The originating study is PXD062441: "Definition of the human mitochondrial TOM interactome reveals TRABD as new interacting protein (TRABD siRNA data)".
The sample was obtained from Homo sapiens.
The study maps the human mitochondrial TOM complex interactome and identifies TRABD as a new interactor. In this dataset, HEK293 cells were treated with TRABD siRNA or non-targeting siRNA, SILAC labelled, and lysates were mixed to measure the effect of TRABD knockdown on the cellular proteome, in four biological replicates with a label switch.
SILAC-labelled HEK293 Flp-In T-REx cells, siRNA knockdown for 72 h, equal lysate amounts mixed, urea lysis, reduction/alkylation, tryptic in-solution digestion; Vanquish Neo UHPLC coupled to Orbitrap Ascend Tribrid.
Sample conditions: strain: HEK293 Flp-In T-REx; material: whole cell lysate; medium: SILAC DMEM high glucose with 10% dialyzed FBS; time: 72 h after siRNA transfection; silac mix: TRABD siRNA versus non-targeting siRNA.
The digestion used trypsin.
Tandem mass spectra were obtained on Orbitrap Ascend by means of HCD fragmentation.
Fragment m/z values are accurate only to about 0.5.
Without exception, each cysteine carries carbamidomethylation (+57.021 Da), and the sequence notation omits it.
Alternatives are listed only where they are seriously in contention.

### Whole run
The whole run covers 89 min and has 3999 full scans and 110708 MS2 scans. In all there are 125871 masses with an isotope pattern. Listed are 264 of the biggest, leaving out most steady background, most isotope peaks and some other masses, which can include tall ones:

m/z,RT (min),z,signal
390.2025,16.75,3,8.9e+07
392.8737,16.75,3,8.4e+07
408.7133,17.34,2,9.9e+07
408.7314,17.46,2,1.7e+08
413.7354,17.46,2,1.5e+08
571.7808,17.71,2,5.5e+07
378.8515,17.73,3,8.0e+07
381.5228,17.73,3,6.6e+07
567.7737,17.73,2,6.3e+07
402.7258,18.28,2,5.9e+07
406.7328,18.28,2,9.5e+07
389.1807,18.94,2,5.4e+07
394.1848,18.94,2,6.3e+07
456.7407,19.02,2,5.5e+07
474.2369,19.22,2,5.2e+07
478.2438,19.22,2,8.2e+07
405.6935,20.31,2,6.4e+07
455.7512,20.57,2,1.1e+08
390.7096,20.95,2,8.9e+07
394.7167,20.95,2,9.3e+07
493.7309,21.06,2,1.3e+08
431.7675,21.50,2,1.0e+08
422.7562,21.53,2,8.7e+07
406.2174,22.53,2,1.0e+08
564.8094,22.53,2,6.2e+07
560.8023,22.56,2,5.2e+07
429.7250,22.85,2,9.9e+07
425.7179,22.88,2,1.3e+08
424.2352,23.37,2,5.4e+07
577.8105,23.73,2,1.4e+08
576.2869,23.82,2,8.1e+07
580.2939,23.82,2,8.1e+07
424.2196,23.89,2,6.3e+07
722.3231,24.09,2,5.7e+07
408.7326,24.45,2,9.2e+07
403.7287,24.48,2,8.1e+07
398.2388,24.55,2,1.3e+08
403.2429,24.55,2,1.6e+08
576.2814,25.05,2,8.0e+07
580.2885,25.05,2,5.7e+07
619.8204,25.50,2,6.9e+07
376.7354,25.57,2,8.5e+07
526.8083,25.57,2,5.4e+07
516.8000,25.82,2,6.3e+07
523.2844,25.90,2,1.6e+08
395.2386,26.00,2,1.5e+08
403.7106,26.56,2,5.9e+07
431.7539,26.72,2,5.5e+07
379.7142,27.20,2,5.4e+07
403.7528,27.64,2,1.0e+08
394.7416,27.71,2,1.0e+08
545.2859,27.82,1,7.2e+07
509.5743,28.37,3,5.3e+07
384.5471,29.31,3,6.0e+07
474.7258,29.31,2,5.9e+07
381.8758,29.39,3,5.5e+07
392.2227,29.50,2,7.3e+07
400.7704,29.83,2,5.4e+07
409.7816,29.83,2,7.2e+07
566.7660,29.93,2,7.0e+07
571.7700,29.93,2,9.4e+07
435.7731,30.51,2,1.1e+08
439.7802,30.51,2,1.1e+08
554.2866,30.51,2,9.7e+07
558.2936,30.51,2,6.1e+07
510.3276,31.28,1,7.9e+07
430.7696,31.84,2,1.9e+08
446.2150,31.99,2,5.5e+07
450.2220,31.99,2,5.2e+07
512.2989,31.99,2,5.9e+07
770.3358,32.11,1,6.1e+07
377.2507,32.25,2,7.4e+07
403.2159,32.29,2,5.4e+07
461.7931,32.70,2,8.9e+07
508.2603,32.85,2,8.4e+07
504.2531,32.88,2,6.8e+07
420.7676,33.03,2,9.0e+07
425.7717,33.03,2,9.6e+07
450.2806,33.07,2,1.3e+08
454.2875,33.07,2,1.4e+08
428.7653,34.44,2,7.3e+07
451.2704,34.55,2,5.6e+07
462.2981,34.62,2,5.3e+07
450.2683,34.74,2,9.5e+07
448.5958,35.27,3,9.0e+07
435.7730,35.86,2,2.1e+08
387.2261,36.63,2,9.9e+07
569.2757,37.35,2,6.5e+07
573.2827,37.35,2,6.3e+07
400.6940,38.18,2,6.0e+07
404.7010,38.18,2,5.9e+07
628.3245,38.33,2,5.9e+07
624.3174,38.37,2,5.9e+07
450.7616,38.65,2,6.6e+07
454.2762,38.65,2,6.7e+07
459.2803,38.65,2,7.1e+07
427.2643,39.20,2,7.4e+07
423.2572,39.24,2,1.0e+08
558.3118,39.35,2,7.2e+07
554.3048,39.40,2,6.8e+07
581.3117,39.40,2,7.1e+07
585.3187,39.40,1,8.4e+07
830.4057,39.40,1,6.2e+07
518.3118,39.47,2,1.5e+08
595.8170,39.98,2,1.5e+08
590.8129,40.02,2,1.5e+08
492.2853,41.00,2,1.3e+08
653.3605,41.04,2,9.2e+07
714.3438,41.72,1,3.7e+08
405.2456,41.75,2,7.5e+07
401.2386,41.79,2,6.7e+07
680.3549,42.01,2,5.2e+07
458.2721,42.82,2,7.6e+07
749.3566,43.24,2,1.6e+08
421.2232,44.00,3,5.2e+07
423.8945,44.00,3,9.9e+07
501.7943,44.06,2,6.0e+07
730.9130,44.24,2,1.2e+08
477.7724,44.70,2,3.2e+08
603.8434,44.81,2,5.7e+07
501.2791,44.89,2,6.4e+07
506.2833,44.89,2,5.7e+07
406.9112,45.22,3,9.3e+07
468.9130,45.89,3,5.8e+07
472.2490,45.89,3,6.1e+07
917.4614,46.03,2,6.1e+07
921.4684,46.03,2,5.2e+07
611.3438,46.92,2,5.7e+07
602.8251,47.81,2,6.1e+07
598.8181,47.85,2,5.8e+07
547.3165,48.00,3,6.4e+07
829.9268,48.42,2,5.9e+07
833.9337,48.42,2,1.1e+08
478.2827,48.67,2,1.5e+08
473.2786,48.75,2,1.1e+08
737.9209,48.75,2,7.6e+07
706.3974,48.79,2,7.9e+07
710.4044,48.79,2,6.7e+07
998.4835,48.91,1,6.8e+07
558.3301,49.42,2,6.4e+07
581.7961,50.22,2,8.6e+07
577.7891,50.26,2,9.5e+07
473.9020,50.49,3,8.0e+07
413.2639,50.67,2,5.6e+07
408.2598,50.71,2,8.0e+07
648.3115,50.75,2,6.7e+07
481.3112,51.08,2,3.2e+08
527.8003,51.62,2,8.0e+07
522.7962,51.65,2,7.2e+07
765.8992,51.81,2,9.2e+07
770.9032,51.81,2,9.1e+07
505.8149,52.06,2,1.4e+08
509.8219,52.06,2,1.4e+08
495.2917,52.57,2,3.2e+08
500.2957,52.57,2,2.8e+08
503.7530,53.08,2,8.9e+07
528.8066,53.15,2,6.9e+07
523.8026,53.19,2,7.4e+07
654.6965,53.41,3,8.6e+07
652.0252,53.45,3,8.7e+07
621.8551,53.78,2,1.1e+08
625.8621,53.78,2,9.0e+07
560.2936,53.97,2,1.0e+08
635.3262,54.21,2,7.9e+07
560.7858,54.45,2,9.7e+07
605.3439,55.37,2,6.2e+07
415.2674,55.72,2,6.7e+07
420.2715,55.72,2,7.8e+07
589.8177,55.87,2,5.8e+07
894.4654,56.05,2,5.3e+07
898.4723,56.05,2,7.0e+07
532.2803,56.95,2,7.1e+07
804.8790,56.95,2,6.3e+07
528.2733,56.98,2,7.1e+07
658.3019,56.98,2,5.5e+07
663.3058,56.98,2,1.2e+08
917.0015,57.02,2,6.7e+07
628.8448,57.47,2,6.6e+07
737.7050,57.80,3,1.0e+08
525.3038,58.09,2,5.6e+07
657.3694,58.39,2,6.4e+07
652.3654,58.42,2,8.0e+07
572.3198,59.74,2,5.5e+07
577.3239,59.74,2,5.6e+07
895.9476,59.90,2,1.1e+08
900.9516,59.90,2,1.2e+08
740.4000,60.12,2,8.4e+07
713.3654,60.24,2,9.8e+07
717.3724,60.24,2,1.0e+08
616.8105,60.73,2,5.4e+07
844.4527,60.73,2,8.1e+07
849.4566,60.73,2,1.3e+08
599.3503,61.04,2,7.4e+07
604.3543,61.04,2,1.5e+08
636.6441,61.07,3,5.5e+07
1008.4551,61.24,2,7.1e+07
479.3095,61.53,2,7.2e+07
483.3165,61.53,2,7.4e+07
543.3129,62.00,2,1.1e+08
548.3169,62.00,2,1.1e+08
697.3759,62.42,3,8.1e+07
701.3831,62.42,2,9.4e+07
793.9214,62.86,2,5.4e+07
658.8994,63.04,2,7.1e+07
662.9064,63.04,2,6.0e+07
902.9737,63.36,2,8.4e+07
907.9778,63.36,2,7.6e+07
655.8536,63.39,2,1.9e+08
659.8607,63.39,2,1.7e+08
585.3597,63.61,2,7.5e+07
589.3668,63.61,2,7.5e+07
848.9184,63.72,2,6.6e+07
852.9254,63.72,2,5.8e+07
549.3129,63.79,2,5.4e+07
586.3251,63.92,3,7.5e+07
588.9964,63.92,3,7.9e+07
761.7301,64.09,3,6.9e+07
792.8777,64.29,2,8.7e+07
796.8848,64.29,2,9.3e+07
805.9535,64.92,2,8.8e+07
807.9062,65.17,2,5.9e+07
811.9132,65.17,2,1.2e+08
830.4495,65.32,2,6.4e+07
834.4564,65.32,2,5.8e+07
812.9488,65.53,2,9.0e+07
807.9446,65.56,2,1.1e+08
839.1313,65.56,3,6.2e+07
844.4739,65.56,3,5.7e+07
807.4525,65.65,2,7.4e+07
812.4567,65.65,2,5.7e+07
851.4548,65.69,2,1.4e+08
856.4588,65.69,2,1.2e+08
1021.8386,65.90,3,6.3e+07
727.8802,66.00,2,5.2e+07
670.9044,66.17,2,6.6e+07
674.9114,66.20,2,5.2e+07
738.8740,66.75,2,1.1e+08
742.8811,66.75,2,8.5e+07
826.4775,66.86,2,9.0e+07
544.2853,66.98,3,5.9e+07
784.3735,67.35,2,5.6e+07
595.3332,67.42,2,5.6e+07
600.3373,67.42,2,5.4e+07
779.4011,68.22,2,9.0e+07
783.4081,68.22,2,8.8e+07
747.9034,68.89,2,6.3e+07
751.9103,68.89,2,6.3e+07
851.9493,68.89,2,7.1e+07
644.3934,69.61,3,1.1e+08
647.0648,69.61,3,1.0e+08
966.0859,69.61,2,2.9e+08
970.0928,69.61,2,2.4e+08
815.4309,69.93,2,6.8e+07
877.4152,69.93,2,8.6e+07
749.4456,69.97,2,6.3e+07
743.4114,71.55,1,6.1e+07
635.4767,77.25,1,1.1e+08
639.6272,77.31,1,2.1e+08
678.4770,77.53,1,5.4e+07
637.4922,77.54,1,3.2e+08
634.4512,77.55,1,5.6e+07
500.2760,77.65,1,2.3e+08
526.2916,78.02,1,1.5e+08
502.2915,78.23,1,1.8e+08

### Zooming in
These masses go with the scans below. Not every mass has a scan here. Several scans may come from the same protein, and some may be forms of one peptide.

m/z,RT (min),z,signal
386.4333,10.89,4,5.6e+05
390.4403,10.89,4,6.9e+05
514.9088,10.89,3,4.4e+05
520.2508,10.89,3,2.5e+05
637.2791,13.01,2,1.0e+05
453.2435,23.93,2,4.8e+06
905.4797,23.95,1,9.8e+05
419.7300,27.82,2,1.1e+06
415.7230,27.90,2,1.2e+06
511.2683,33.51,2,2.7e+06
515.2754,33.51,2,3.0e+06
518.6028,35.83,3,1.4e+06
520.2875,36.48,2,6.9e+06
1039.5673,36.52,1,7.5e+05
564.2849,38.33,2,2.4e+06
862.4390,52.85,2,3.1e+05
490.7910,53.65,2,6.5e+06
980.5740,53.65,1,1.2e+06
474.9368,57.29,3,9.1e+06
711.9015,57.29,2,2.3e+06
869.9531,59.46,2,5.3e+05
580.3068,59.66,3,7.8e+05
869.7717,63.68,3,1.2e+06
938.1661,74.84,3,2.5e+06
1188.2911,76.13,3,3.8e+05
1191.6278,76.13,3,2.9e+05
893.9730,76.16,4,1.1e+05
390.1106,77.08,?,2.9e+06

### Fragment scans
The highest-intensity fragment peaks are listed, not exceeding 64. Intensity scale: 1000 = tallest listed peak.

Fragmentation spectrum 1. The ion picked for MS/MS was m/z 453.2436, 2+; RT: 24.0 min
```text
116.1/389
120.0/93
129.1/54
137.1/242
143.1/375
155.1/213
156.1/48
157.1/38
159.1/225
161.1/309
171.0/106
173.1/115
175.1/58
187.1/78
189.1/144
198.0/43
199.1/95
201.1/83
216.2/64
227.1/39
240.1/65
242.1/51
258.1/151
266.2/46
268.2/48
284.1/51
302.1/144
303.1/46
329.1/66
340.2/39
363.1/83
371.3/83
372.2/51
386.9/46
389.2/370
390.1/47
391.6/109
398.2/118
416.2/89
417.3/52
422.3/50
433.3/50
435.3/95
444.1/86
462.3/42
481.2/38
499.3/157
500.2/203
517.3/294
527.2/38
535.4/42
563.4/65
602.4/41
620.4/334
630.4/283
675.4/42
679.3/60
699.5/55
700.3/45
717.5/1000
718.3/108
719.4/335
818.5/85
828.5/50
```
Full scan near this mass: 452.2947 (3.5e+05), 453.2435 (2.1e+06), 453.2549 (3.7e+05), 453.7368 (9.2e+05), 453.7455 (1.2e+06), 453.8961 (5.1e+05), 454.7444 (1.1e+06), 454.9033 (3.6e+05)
Best match: STSIQSFK[Label:13C(6)15N(2)] (0.99)
Protein: Plastin-3 (PLS3, P13797)
Fragment assignments: y6 = 717.5, y3 or b4 = 389.2, a2 = 161.1, y4 or b5 = 517.3, y5 = 630.4, y1-H2O = 137.1, y1 = 155.1, b5-NH3 or y4-NH3 = 500.2, b5-H2O or y4-H2O = 499.3, b3-H2O = 258.1, b2 = 189.1, y2 = 302.1, b2-H2O = 171.0, immonium F = 120.0, p-H2O²⁺ = 444.1, y7 = 818.5, b4-H2O or y3-H2O = 371.3, y6-H2O = 699.5

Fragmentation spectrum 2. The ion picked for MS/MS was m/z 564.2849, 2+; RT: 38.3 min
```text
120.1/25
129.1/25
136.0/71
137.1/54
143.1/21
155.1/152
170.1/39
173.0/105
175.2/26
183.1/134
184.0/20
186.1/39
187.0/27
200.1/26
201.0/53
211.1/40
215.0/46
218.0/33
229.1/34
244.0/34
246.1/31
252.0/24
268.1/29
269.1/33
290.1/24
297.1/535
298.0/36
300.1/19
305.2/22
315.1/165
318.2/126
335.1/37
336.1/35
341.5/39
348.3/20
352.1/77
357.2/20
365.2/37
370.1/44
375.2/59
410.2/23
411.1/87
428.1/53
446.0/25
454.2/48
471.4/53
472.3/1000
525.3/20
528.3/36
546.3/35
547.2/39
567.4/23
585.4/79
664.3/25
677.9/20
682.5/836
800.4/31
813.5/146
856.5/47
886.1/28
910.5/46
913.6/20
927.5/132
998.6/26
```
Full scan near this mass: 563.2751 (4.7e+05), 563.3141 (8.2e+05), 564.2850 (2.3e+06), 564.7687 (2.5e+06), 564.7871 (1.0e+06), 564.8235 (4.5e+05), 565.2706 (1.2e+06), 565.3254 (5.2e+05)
Best match: EANMPLPGYK[Label:13C(6)15N(2)] (0.99)
Protein: Plastin-3 (PLS3, P13797)
Fragment assignments: y4 = 472.3, y6 = 682.5, b3-H2O = 297.1, b3 = 315.1, y1 = 155.1, y7 = 813.5, b2-H2O = 183.1, y8 = 927.5, y2 = 318.2, a2 = 173.0, y5 = 585.4, immonium Y = 136.0, y3 = 375.2, b4-H2O = 428.1, b2 = 201.0, y4-H2O = 454.2, y8-NH3 = 910.5, y9 = 998.6, b5-H2O = 525.3, y3-H2O = 357.2

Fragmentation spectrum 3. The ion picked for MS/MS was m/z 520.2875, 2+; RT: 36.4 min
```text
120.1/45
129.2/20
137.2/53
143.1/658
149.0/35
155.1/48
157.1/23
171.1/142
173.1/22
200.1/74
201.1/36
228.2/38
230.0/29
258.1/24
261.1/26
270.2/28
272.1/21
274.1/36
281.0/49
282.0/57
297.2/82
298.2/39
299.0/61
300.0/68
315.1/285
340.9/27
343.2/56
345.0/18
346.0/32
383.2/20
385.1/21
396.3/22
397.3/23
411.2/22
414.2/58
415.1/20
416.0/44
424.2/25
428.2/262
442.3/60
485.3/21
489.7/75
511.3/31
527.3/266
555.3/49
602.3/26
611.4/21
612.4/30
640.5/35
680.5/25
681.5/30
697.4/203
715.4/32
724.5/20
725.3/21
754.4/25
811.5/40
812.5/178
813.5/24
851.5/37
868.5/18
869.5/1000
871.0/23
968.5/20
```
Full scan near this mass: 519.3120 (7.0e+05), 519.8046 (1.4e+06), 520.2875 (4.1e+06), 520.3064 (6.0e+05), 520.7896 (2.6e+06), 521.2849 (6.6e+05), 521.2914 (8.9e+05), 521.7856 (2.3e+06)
Best match: AVGDGIVLCK[Label:13C(6)15N(2)] (0.99)
Protein: Plastin-3 (PLS3, P13797) (or a close relative)
Fragment assignments: y8 = 869.5, a2 = 143.1, y2 = 315.1, y4 = 527.3, y3 = 428.2, y6 = 697.4, y7 = 812.5, b2 = 171.1, y2-H2O = 297.2, a3 = 200.1, b4 = 343.2, y1-H2O = 137.2, y1 = 155.1, b3 = 228.2, y8-H2O = 851.5, y5 = 640.5, b7 = 612.4, y7 13C = 813.5, y3-NH3 = 411.2, b8 = 725.3, y9 = 968.5

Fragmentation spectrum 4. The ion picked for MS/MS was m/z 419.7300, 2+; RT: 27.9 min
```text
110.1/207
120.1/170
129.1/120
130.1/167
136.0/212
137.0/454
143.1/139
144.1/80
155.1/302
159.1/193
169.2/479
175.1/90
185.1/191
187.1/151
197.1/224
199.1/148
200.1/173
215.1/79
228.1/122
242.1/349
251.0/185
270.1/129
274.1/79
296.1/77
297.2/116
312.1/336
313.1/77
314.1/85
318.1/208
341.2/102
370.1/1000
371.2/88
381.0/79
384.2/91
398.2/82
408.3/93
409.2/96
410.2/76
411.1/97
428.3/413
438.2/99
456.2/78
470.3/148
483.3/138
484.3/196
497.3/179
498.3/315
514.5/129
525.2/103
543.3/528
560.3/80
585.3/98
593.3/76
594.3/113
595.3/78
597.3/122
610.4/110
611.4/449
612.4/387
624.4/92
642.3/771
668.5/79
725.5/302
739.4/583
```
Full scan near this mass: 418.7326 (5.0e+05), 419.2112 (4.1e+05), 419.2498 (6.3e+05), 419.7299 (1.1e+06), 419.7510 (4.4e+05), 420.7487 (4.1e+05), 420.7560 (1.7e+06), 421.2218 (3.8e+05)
Best match: VPVDWSK[Label:13C(6)15N(2)] (0.99)
Protein: Plastin-3 (PLS3, P13797)
Fragment assignments: y6²⁺ = 370.1, y5 = 642.3, y6 = 739.4, y4 = 543.3, a2 = 169.2, y1-H2O = 137.0, y3 = 428.3, y2 = 242.1, y1 = 155.1, b2 = 197.1, immonium W = 159.1, b5 = 597.3, y4-H2O = 525.2, y5-H2O = 624.4, b3 = 296.1

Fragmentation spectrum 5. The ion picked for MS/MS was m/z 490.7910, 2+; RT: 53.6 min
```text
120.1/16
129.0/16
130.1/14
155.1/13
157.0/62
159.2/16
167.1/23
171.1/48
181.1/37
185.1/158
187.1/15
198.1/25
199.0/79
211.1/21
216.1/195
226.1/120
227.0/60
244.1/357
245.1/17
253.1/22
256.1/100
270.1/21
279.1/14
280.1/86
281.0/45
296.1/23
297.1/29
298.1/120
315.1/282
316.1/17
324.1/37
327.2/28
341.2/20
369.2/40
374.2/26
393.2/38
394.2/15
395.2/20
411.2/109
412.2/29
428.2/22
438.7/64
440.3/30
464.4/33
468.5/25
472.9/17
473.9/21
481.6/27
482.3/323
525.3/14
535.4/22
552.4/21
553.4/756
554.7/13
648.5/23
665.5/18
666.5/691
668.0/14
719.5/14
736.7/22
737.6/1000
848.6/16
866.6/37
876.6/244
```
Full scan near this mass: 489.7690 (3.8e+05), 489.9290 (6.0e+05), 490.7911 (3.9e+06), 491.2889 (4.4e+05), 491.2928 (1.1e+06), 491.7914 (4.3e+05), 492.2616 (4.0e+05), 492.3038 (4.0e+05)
Best match: NEALAALLR[Label:13C(6)15N(4)] (0.99)
Protein: Plastin-3 (PLS3, P13797)
Fragment assignments: y7 = 737.6, y5 = 553.4, y6 = 666.5, b2 = 244.1, y4 = 482.3, b3 = 315.1, a2 = 216.1, y1 = 185.1, y2 or b3-NH3 = 298.1, b2-H2O = 226.1, y3 = 411.2, y2-H2O = 280.1, y3-H2O = 393.2, y8 = 866.6, b3-H2O = 297.1, y3 13C = 412.2, y1-H2O = 167.1, y6-H2O = 648.5, b4 = 428.2, y5-H2O = 535.4, b6-H2O = 552.4

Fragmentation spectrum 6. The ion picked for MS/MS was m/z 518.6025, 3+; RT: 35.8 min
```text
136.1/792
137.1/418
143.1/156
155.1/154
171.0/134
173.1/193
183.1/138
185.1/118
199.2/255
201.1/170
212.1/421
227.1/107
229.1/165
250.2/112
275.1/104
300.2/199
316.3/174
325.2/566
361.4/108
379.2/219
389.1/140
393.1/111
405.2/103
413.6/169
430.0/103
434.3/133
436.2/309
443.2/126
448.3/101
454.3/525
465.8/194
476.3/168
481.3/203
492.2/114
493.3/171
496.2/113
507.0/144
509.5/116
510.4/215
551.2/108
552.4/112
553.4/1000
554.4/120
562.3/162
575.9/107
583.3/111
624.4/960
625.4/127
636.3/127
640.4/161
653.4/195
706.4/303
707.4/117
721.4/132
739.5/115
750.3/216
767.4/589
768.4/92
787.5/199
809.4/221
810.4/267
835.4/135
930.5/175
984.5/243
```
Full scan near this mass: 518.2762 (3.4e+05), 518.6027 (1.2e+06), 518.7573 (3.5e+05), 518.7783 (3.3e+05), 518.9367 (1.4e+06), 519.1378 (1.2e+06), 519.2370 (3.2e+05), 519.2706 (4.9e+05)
Best match: K[Label:13C(6)15N(2)]LENCNYAVELGK[Label:13C(6)15N(2)] (0.70); K[Label:13C(6)15N(2)]IENCNYAVELGK[Label:13C(6)15N(2)] (0.30)
Protein: Plastin-3 (PLS3, P13797) (or a close relative)
Fragment assignments, assuming the first: y5 = 553.4, y6 = 624.4, immonium Y = 136.1, b6 = 767.4, y3 = 325.2, y4 = 454.3, y2 = 212.1, b3 = 379.2, y7 = 787.5, b7²⁺ = 465.8, b7 = 930.5, b4 = 493.3, b4-NH3 = 476.3, y1 = 155.1, b5-NH3 = 636.3, y6 13C = 625.4, y5 13C = 554.4, b2 = 250.2, b6 13C = 768.4

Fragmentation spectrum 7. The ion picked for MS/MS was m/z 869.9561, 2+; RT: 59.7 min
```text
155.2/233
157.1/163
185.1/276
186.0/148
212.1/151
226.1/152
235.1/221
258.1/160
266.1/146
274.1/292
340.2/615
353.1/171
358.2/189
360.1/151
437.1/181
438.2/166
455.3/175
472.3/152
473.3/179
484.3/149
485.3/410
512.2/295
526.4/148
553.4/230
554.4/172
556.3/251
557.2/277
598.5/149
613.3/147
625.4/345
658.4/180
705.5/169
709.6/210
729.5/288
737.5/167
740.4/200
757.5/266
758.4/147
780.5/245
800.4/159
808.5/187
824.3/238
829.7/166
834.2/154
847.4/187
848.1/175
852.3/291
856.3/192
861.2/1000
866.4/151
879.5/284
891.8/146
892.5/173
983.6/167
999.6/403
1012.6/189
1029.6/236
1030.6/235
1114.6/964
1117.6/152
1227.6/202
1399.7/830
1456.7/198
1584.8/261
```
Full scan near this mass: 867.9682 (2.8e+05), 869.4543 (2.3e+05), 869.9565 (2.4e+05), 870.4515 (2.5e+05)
Best match: R[Label:13C(6)15N(4)]YTLNVLEDLGDGQK[Label:13C(6)15N(2)] (0.99)
Protein: Plastin-3 (PLS3, P13797)
Fragment assignments: p-H2O²⁺ = 861.2, b9 = 1114.6, b12 = 1399.7, y3 = 340.2, b8 = 999.6, y6 = 625.4, y5 = 512.2, a6 = 729.5, b6 = 757.5, b14 = 1584.8, y1 = 155.2, b10 = 1227.6, y7 or b6-NH3 = 740.4, b13 = 1456.7, b5 = 658.4, y4 = 455.3, y13²⁺ = 705.5, y11²⁺ = 598.5, b4-H2O = 526.4, b6 13C = 758.4

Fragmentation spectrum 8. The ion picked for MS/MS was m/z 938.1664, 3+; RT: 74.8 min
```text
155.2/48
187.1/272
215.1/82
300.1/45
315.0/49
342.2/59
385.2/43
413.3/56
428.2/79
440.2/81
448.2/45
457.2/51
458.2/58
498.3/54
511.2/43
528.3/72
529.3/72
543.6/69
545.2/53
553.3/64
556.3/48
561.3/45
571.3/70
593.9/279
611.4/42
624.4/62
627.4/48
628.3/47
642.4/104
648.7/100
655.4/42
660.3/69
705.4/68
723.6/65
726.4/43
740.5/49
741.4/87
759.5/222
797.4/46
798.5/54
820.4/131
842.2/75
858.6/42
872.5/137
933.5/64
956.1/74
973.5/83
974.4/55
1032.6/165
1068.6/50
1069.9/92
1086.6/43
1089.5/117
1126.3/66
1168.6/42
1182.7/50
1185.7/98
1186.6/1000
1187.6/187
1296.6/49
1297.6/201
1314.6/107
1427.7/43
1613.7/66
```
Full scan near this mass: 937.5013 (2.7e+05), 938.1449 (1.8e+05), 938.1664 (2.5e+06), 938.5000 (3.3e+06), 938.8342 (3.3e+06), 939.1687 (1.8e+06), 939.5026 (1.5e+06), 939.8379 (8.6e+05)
Best match: TISSSLAVVDLIDAIQPGCINYDLVK[Label:13C(6)15N(2)] (0.99)
Protein: Plastin-3 (PLS3, P13797)
Fragment assignments: y10 = 1186.6, y10²⁺ = 593.9, a2 = 187.1, y6 or b8 = 759.5, y11-NH3 = 1297.6, y10 13C = 1187.6, y8 = 1032.6, y7 = 872.5, y9 = 1089.5, y11 = 1314.6, b7-H2O = 642.4, b10 = 973.5, b2 = 215.1, b6-H2O = 571.3, b7 = 660.3, y14 = 1613.7, b5-H2O = 458.2, b10 13C = 974.4, y14-H2O²⁺ = 798.5, y9²⁺ = 545.2, y5-H2O = 627.4, y1 = 155.2, a5 = 448.2, a6 = 561.3, b11 = 1086.6, y12 = 1427.7, y10-H2O = 1168.6, b9 = 858.6

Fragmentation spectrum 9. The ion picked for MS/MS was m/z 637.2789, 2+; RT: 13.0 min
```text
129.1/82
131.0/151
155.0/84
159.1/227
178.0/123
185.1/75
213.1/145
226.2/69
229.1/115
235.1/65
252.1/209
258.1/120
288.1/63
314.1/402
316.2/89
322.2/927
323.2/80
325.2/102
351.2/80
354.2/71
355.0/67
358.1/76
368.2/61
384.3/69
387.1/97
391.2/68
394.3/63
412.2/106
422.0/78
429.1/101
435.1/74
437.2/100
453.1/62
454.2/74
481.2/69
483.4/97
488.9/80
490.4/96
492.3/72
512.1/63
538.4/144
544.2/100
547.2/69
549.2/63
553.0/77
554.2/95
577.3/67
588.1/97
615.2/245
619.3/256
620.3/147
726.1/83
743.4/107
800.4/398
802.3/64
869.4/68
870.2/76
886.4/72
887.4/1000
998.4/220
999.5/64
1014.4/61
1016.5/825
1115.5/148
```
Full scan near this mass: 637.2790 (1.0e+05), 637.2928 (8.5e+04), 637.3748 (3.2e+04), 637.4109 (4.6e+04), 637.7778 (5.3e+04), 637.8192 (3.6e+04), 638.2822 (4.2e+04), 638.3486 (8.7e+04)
Best match: SAVESGQADDER[Label:13C(6)15N(4)] (0.99)
Protein: Immunoglobulin-binding protein 1 (IGBP1, P78318)
Fragment assignments: y8 = 887.4, y9 = 1016.5, y2 = 314.1, y7 = 800.4, y5 = 615.2, b2 = 159.1, y9-H2O = 998.4, a2 = 131.0, y10 = 1115.5, b3 = 258.1, y6 = 743.4, y3-NH3 = 412.2, y3 = 429.1, y4 = 544.2, b4 = 387.1, y8-NH3 = 870.2, y1 = 185.1, y8-H2O = 869.4

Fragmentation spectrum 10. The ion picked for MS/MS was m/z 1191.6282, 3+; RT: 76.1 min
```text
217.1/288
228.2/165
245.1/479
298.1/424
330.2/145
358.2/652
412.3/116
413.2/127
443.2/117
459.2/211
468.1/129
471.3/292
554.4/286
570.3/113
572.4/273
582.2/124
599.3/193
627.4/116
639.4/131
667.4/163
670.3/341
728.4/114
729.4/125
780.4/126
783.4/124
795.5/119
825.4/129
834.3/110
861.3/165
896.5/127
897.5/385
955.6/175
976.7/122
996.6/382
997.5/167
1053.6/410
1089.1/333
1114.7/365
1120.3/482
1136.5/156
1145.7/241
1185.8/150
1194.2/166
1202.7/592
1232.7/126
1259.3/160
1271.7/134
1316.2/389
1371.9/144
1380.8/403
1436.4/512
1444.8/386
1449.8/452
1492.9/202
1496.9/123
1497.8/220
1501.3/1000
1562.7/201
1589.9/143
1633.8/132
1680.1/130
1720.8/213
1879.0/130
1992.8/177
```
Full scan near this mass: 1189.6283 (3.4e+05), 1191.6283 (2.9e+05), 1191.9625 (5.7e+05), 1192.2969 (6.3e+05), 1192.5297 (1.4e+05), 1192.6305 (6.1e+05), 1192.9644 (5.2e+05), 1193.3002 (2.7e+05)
Best match: LTPFIIQENLNLALNSASAIGCHVVNIGAEDLR[Label:13C(6)15N(4)] (0.99)
Protein: Plastin-3 (PLS3, P13797)
Fragment assignments: y28²⁺ = 1501.3, y23²⁺ = 1202.7, y31³⁺ = 1120.3, y13 = 1449.8, y2 = 298.1, y20²⁺ = 1053.6, y26²⁺ = 1380.8, y25²⁺ = 1316.2, y27²⁺ = 1444.8, y8 = 897.5, y9 = 996.6, y6 = 670.3, y21²⁺ = 1089.1, b5 = 572.4, y22²⁺ = 1145.7, y16 = 1720.8, b4 = 459.2, y14 = 1562.7, y9 13C = 997.5, y16²⁺ = 861.3, b6-H2O = 667.4, y24²⁺ = 1259.3, p-H2O³⁺ = 1185.8, y26-H2O²⁺ = 1371.9, y15 = 1633.8, y18 = 1879.0, y31²⁺ = 1680.1, y17²⁺ = 896.5, y3 = 413.2, y11 = 1232.7, y7 = 783.4, b7-H2O = 795.5, y18³⁺ = 627.4

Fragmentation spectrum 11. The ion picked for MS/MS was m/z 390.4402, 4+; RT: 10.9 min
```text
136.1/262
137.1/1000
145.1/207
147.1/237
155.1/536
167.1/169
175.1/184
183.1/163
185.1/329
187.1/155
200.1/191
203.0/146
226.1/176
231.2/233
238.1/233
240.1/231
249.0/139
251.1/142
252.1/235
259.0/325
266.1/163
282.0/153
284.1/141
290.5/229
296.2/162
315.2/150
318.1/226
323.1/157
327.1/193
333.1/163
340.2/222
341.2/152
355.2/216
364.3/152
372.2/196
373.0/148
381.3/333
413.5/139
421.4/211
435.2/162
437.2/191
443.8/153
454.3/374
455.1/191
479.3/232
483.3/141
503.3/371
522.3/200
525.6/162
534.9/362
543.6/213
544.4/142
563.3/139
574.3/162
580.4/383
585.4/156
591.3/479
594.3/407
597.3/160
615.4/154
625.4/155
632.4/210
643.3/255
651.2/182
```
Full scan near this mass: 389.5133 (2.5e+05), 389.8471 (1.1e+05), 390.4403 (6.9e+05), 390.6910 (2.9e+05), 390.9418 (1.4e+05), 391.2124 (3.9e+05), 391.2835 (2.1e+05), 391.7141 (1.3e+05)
Best match: SGNLTEDDK[Label:13C(6)15N(2)]HNNAK[Label:13C(6)15N(2)] (0.99)
Protein: Plastin-3 (PLS3, P13797)
Fragment assignments: y1-H2O = 137.1, y1 = 155.1, y5 = 591.3, y10²⁺ = 594.3, y4 = 454.3, b3 = 259.0, y8²⁺ = 479.3, y3 = 340.2, b2 = 145.1, b4 = 372.2, y4-NH3 = 437.2, y2 = 226.1, y5-NH3 or a6 = 574.3

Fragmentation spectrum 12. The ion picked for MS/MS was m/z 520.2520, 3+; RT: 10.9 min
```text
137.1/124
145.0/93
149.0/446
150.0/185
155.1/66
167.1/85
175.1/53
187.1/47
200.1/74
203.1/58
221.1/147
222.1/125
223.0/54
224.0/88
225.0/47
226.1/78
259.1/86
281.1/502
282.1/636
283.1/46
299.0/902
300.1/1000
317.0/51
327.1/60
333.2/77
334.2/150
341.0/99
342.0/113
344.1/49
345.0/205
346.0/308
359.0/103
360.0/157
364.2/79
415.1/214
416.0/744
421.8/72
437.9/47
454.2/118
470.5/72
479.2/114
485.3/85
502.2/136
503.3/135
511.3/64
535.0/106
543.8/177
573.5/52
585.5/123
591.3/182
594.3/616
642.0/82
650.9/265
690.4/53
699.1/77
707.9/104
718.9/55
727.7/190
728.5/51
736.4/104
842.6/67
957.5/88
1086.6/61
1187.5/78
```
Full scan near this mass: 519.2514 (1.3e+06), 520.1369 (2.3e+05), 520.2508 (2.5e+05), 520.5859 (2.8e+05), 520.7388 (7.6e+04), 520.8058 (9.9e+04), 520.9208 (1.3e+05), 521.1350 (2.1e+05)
The same neutral mass as scan 11, at another charge and at about the same time. The peaks in common include that scan's b2, b3, y1, y2, y4, y5, y8²⁺ and y10²⁺.
Best match: SGNLTEDDK[Label:13C(6)15N(2)]HNNAK[Label:13C(6)15N(2)] (0.99)
Protein: Plastin-3 (PLS3, P13797)
Fragment assignments: y10²⁺ = 594.3, y11²⁺ = 650.9, y5 = 591.3, y9²⁺ = 543.8, y1-H2O = 137.1, y4 = 454.2, y8²⁺ = 479.2, y13²⁺ = 736.4, y12²⁺ = 707.9, b7²⁺ = 359.0, b2 = 145.0, y8 = 957.5, b3 = 259.1, y11-H2O²⁺ = 642.0, y6²⁺ = 364.2, y10 = 1187.5, y2 = 226.1, y7²⁺ = 421.8, y7 = 842.6, y1 = 155.1, y9 = 1086.6

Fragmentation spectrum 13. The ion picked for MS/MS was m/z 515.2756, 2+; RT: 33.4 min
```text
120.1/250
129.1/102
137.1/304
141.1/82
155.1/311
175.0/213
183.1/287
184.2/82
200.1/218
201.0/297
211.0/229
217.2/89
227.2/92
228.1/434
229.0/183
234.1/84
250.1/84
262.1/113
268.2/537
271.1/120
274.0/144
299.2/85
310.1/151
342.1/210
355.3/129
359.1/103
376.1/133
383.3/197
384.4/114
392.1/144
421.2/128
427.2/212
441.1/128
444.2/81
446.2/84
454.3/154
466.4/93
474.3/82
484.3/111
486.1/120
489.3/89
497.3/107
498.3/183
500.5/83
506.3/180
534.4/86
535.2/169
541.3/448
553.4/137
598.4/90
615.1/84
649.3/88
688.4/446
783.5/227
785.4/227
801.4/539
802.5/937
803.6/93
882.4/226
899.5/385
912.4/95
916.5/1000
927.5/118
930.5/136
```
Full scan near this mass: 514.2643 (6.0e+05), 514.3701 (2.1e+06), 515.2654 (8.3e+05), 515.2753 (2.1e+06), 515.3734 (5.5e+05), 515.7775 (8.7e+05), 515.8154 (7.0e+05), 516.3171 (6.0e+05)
Best match: INNFSADIK[Label:13C(6)15N(2)] (0.99)
Protein: Plastin-3 (PLS3, P13797)
Fragment assignments: y8 = 916.5, y7 = 802.5, y2 = 268.2, y5 = 541.3, y6 = 688.4, b2 = 228.1, y8-NH3 = 899.5, y1 = 155.1, y1-H2O = 137.1, immonium F = 120.1, b2-NH3 = 211.0, y7-NH3 = 785.4, a2 = 200.1, b3 = 342.1, y3 = 383.3, p-H2O²⁺ = 506.3, y4 = 454.3, y7 13C = 803.6, b4 = 489.3

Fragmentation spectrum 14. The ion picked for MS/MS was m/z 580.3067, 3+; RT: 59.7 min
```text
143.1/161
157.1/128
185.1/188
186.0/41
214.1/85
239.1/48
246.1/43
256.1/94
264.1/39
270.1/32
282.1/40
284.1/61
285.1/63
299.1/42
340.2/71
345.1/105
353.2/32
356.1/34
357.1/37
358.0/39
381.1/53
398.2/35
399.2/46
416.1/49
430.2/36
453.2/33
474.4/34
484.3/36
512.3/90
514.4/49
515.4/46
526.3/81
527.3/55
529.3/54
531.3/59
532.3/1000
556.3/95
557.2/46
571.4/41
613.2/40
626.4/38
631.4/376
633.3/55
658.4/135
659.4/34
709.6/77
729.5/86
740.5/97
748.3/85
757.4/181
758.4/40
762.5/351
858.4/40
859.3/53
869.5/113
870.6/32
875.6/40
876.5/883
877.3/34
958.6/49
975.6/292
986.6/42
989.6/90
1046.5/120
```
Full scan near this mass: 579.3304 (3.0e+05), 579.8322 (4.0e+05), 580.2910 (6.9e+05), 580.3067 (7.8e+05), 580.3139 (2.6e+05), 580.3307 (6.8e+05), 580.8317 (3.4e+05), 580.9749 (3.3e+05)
Best match: unknown

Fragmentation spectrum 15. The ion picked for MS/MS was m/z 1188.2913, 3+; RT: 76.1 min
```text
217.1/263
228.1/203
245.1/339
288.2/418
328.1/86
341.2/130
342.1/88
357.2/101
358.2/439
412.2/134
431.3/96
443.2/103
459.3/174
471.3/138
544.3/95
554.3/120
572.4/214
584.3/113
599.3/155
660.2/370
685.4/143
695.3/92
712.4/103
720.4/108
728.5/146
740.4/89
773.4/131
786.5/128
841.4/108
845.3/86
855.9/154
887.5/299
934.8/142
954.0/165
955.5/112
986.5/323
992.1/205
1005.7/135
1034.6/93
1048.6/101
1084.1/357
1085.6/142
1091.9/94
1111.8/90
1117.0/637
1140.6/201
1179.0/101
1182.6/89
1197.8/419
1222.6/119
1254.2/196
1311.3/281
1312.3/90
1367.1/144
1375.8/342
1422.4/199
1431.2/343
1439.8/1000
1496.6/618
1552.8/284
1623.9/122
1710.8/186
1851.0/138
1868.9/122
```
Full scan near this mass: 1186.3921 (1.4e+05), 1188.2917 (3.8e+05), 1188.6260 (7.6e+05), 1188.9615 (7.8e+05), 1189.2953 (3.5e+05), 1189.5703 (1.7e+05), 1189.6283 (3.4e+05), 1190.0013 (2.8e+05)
Relative to scan 10, the neutral mass is about 10.01 Da lighter. Recurring here: that scan's b4 and b5. Moved by the same mass: that scan's y2 to 288.2, y6 to 660.2, y7 to 773.4, y8 to 887.5, y9 to 986.5.
Best match: LTPFIIQENLNLALNSASAIGCHVVNIGAEDLR (0.99)
Protein: Plastin-3 (PLS3, P13797)
Fragment assignments: y27²⁺ = 1439.8, y31³⁺ = 1117.0, y28²⁺ = 1496.6, y23²⁺ = 1197.8, y2 = 288.2, y6 = 660.2, y21²⁺ = 1084.1, y27-H2O²⁺ or y27-NH3²⁺ = 1431.2, y26²⁺ = 1375.8, y9 = 986.5, y8 = 887.5, y14 = 1552.8, y25²⁺ = 1311.3, b5 = 572.4, y19²⁺ = 992.1, y22²⁺ = 1140.6, y24²⁺ = 1254.2, y16 = 1710.8, b4 = 459.3, y16²⁺ = 855.9, b6 = 685.4, y10 = 1085.6, y18²⁺ = 934.8, y7 = 773.4, y15 = 1623.9, y18 = 1868.9, b5-H2O = 554.3, y11 = 1222.6, y13²⁺ = 720.4, y20²⁺ = 1048.6, a5 = 544.3, p-H2O³⁺ = 1182.6

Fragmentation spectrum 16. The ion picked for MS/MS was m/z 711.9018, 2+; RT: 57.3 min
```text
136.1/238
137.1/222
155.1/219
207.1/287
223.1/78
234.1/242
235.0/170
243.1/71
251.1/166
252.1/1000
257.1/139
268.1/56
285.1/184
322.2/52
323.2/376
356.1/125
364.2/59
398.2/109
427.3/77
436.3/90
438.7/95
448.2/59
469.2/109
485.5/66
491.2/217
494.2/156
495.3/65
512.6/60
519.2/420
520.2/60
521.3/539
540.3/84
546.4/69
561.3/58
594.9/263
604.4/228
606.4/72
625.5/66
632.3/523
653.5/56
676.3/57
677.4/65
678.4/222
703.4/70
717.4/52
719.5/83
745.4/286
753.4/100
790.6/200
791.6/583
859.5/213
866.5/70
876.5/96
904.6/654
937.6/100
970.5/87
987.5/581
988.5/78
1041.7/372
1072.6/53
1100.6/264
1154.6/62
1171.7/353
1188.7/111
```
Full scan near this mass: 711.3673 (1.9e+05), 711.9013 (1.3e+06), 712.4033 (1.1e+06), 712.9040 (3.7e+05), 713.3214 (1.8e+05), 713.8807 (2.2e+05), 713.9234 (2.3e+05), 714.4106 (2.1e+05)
Best match: AYFHLLNQIAPK[Label:13C(6)15N(2)] (0.99)
Protein: Plastin-3 (PLS3, P13797) (or a close relative)
Fragment assignments: y2 = 252.1, y8 = 904.6, y7 = 791.6, b8 = 987.5, y9²⁺ = 521.3, b5 = 632.3, b4 = 519.2, y3 = 323.2, y9 = 1041.7, b10 = 1171.7, a2 = 207.1, b6 = 745.4, b9 = 1100.6, y10²⁺ = 594.9, y2-H2O = 234.1, immonium Y = 136.1, a5 = 604.4, y6 = 678.4, y1 = 155.1, a4 = 491.2, b7 = 859.5, b8²⁺ = 494.2, y10 = 1188.7, y4 = 436.3, b8-NH3 = 970.5, b8 13C = 988.5, y5-H2O = 546.4, b10-NH3 = 1154.6, b4 13C = 520.2, b3-H2O = 364.2, y11²⁺ = 676.3, a9 = 1072.6, a6 = 717.4

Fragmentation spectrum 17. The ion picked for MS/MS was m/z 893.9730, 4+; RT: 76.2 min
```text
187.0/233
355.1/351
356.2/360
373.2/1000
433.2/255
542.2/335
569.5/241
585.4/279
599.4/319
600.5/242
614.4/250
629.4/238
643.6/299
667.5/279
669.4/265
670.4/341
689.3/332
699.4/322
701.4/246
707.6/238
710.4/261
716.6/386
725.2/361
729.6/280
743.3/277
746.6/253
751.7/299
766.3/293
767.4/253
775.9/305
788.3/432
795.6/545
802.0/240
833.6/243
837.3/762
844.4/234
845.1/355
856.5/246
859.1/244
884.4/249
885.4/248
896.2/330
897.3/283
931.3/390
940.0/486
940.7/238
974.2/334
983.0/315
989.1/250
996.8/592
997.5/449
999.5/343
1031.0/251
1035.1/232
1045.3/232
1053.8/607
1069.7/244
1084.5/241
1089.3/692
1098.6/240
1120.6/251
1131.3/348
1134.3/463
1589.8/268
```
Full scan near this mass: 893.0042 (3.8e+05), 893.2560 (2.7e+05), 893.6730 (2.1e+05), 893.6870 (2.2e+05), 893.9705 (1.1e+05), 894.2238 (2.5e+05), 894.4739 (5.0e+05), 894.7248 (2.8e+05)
Same neutral mass as scan 10, in a different charge state and at about the same time. Shared peaks include scan 10's y6, y20²⁺, y21²⁺ and y31³⁺.
Best match: LTPFIIQENLNLALNSASAIGCHVVNIGAEDLR[Label:13C(6)15N(4)] (0.90)
Protein: Plastin-3 (PLS3, P13797)
Fragment assignments: y21²⁺ = 1089.3, y20²⁺ = 1053.8, y9 or y19²⁺ = 996.8, y18²⁺ = 940.0, y6 = 670.4, y4 = 542.2, y7-NH3 = 766.3, b10²⁺ = 585.4, b6-H2O = 667.5, y31³⁺ = 1120.6

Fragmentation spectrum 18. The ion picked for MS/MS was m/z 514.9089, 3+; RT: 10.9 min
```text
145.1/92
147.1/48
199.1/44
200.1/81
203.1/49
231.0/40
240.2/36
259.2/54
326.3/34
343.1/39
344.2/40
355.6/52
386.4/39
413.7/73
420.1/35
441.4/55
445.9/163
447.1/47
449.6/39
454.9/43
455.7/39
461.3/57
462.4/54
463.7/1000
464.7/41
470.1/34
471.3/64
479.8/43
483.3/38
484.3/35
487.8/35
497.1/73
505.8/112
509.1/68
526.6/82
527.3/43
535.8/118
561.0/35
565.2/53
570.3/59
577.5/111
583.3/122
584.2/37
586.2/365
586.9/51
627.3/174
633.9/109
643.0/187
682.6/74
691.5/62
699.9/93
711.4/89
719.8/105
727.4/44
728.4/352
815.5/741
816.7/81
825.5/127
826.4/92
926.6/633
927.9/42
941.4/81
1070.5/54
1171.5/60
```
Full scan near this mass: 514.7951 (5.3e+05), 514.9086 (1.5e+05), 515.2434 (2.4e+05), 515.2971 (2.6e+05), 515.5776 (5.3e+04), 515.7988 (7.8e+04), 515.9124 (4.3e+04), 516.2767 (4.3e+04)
Compared with scan 11, the neutral mass is about 16.03 Da lighter. Recurring here: scan 11's b2 and b3. Shifted by that mass, divided by the ion's charge: scan 11's y8²⁺ to 471.3, y10²⁺ to 586.2.
Best match: SGNLTEDDKHNNAK (0.99)
Protein: Plastin-3 (PLS3, P13797)
Fragment assignments: y10²⁺ = 586.2, y13²⁺ = 728.4, y11²⁺ = 643.0, y5 = 583.3, y9²⁺ = 535.8, y10-H2O²⁺ = 577.5, y11-H2O²⁺ = 633.9, y13-NH3²⁺ or y13-H2O²⁺ = 719.8, y12²⁺ = 699.9, b2 = 145.1, y6 = 711.4, y2-H2O = 200.1, y8 = 941.4, y7²⁺ = 413.7, y8²⁺ = 471.3, y10 = 1171.5, b3 = 259.2, y9 = 1070.5, y1 = 147.1, a3 = 231.0, a4 = 344.2

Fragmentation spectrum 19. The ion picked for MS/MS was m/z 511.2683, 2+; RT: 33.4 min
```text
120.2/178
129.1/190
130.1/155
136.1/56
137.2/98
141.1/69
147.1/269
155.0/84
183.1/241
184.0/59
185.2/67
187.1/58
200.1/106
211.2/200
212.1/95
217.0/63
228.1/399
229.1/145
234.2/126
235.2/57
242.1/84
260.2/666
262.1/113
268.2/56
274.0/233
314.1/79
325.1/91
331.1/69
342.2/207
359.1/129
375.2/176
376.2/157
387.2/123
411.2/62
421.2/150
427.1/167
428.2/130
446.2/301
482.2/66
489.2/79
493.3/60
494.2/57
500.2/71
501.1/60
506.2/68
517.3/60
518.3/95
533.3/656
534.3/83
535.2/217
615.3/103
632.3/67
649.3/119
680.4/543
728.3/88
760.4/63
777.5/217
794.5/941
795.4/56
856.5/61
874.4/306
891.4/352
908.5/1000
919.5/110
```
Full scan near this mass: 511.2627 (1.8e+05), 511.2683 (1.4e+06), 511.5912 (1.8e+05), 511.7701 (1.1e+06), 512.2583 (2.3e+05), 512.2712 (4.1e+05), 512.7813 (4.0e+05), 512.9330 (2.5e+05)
Compared with scan 13, the neutral mass is about 8.01 Da lighter. Shared peaks include scan 13's b2, b3 and b4. Shifted by that mass: scan 13's y1 to 147.1, y2 to 260.2, y3 to 375.2, y4 to 446.2, y5 to 533.3.
Best match: INNFSADIK (0.99)
Protein: Plastin-3 (PLS3, P13797)
Fragment assignments: y8 = 908.5, y7 = 794.5, y2 = 260.2, y5 = 533.3, y6 = 680.4, b2 = 228.1, y8-NH3 = 891.4, y4 = 446.2, y1 = 147.1, b3 = 342.2, b2-NH3 = 211.2, y1-H2O = 129.1, immonium F = 120.2, y3 = 375.2, a2 = 200.1, b3-NH3 = 325.1, y2-H2O = 242.1, y5 13C = 534.3, a3 = 314.1, b4 = 489.2, y7 13C = 795.4

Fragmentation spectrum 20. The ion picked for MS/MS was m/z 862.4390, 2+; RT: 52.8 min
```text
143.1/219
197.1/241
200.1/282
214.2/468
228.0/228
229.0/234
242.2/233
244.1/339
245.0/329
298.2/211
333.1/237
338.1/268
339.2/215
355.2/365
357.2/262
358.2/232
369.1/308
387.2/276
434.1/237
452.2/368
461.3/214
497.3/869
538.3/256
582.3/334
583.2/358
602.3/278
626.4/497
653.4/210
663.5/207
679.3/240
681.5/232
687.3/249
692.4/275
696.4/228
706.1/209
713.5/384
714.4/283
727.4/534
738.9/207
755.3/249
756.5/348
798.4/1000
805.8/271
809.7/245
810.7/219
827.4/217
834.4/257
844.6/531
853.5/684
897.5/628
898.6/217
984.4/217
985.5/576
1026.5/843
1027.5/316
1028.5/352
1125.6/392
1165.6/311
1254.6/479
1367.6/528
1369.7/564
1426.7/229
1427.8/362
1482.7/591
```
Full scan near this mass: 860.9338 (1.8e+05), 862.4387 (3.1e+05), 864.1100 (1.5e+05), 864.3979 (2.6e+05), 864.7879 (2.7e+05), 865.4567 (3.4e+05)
Best match: QLLDEVEVATEPAGSR[Label:13C(6)15N(4)] (0.99)
Protein: Immunoglobulin-binding protein 1 (IGBP1, P78318)
Fragment assignments: y8 = 798.4, y5 = 497.3, y10 = 1026.5, p-H2O²⁺ = 853.5, y9 = 897.5, y14 = 1482.7, y13 = 1369.7, y7 = 727.4, y6 = 626.4, y12 = 1254.6, a2 = 214.2, y11 = 1125.6, b4-H2O = 452.2, b3 = 355.2, b5-NH3 = 582.3, y10 13C = 1027.5, b3-NH3 = 338.1, b2 = 242.2, b6-NH3 = 681.5, y9 13C = 898.6, b7 = 827.4

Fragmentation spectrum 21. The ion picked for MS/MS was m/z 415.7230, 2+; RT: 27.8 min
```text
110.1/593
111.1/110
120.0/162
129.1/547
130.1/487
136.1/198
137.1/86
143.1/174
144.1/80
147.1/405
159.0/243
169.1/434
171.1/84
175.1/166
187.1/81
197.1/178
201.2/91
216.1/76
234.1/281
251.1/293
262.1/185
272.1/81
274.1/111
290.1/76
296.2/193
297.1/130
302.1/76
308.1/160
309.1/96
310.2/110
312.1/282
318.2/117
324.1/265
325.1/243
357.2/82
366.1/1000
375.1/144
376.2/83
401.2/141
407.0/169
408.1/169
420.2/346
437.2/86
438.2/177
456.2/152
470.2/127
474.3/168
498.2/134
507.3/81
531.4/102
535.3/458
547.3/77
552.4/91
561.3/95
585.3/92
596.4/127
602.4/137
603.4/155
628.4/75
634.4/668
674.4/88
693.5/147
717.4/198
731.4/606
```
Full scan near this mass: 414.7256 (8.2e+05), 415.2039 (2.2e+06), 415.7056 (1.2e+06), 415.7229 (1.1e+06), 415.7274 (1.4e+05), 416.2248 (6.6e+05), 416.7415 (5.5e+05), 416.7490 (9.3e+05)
Relative to scan 4, this peptide measures about 8.01 Da lighter. Recurring here: scan 4's b2 and b3. Shifted by that mass: that scan's y1 to 147.1, y2 to 234.1, y3 to 420.2, y4 to 535.3, y5 to 634.4.
Best match: VPVDWSK (0.99)
Protein: Plastin-3 (PLS3, P13797)
Fragment assignments: y6²⁺ = 366.1, y5 = 634.4, y6 = 731.4, y1-H2O = 129.1, y4 = 535.3, a2 = 169.1, y1 = 147.1, y3 = 420.2, y2 = 234.1, immonium W = 159.0, b3 = 296.2, b2 = 197.1, y2-H2O = 216.1

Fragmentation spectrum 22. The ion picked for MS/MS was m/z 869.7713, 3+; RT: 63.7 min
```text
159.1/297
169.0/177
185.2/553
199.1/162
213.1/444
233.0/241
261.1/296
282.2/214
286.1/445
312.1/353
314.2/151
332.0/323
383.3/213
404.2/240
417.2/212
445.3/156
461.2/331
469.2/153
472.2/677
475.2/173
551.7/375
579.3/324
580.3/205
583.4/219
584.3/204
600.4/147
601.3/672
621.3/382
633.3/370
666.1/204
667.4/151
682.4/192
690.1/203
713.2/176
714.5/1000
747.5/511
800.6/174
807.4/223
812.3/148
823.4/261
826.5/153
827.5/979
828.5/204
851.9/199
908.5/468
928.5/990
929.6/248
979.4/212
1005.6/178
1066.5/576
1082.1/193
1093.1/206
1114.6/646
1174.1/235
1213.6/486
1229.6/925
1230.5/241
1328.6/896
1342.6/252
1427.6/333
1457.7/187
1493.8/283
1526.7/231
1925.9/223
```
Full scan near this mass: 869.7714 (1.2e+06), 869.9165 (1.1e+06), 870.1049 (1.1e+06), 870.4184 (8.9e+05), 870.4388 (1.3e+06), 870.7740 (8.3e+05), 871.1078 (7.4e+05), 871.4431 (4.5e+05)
Best match: YPALTK[Label:13C(6)15N(2)]PENQDIDWTLLEGETR[Label:13C(6)15N(4)] (0.99)
Protein: Plastin-3 (PLS3, P13797)
Fragment assignments: y6 = 714.5, y8 = 928.5, y7 = 827.5, y10 = 1229.6, y4 = 472.2, y5 = 601.3, y9 = 1114.6, y1 = 185.2, b13²⁺ = 747.5, b8 = 908.5, y2 = 286.1, b11²⁺ = 633.3, b3 = 332.0, immonium W = 159.1, b2 = 261.1, b13 = 1493.8, y11 = 1342.6, y8 13C = 929.6, y10 13C = 1230.5, y20²⁺ = 1174.1, y16 = 1925.9, a4 = 417.2, y7 13C = 828.5, b12²⁺ = 690.1, y18²⁺ = 1082.1, b6 = 682.4, y12 = 1457.7, b9-NH3 = 1005.6, b4 = 445.3, b3-H2O = 314.2

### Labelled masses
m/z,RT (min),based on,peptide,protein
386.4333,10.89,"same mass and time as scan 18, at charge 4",SGNLTEDDKHNNAK,PLS3
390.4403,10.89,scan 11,SGNLTEDDK[Label:13C(6)15N(2)]HNNAK[Label:13C(6)15N(2)],PLS3
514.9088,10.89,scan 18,SGNLTEDDKHNNAK,PLS3
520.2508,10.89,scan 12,SGNLTEDDK[Label:13C(6)15N(2)]HNNAK[Label:13C(6)15N(2)],PLS3
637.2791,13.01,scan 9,SAVESGQADDER[Label:13C(6)15N(4)],IGBP1
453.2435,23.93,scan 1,STSIQSFK[Label:13C(6)15N(2)],PLS3
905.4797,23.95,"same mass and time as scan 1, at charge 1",STSIQSFK[Label:13C(6)15N(2)],PLS3
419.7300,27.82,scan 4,VPVDWSK[Label:13C(6)15N(2)],PLS3
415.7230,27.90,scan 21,VPVDWSK,PLS3
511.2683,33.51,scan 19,INNFSADIK,PLS3
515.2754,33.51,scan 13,INNFSADIK[Label:13C(6)15N(2)],PLS3
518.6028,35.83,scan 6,K[Label:13C(6)15N(2)]LENCNYAVELGK[Label:13C(6)15N(2)] (I or L uncertain),PLS3 (or a close relative)
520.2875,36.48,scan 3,AVGDGIVLCK[Label:13C(6)15N(2)],PLS3 (or a close relative)
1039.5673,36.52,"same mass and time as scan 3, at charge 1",AVGDGIVLCK[Label:13C(6)15N(2)],PLS3 (or a close relative)
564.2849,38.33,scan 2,EANMPLPGYK[Label:13C(6)15N(2)],PLS3
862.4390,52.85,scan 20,QLLDEVEVATEPAGSR[Label:13C(6)15N(4)],IGBP1
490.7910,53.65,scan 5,NEALAALLR[Label:13C(6)15N(4)],PLS3
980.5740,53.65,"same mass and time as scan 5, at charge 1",NEALAALLR[Label:13C(6)15N(4)],PLS3
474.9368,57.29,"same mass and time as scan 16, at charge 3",AYFHLLNQIAPK[Label:13C(6)15N(2)],PLS3 (or a close relative)
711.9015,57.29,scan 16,AYFHLLNQIAPK[Label:13C(6)15N(2)],PLS3 (or a close relative)
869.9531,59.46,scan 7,R[Label:13C(6)15N(4)]YTLNVLEDLGDGQK[Label:13C(6)15N(2)],PLS3
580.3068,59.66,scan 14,unassigned,-
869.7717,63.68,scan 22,YPALTK[Label:13C(6)15N(2)]PENQDIDWTLLEGETR[Label:13C(6)15N(4)],PLS3
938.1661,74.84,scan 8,TISSSLAVVDLIDAIQPGCINYDLVK[Label:13C(6)15N(2)],PLS3
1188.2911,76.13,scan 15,LTPFIIQENLNLALNSASAIGCHVVNIGAEDLR,PLS3
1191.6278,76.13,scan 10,LTPFIIQENLNLALNSASAIGCHVVNIGAEDLR[Label:13C(6)15N(4)],PLS3
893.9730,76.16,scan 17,LTPFIIQENLNLALNSASAIGCHVVNIGAEDLR[Label:13C(6)15N(4)],PLS3
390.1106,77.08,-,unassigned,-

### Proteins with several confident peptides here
- Scans 1, 2, 3, 4, 5, 6, 7, 8, 10, 11, 12, 13, 15, 16, 17, 18, 19, 21 and 22: 13 peptides of Plastin-3 (PLS3, P13797). These scans cover residues 43-52, 159-168, 188-220, 248-256, 289-297, 301-312, 377-398, 438-444, 459-471, 504-518, 538-545 and 548-587 of its 630 residues. 3 of the peptides could also come from a close relative.
- Scans 9 and 20: 2 peptides of Immunoglobulin-binding protein 1 (IGBP1, P78318). These scans cover residues 21-36 and 177-188 of its 339 residues.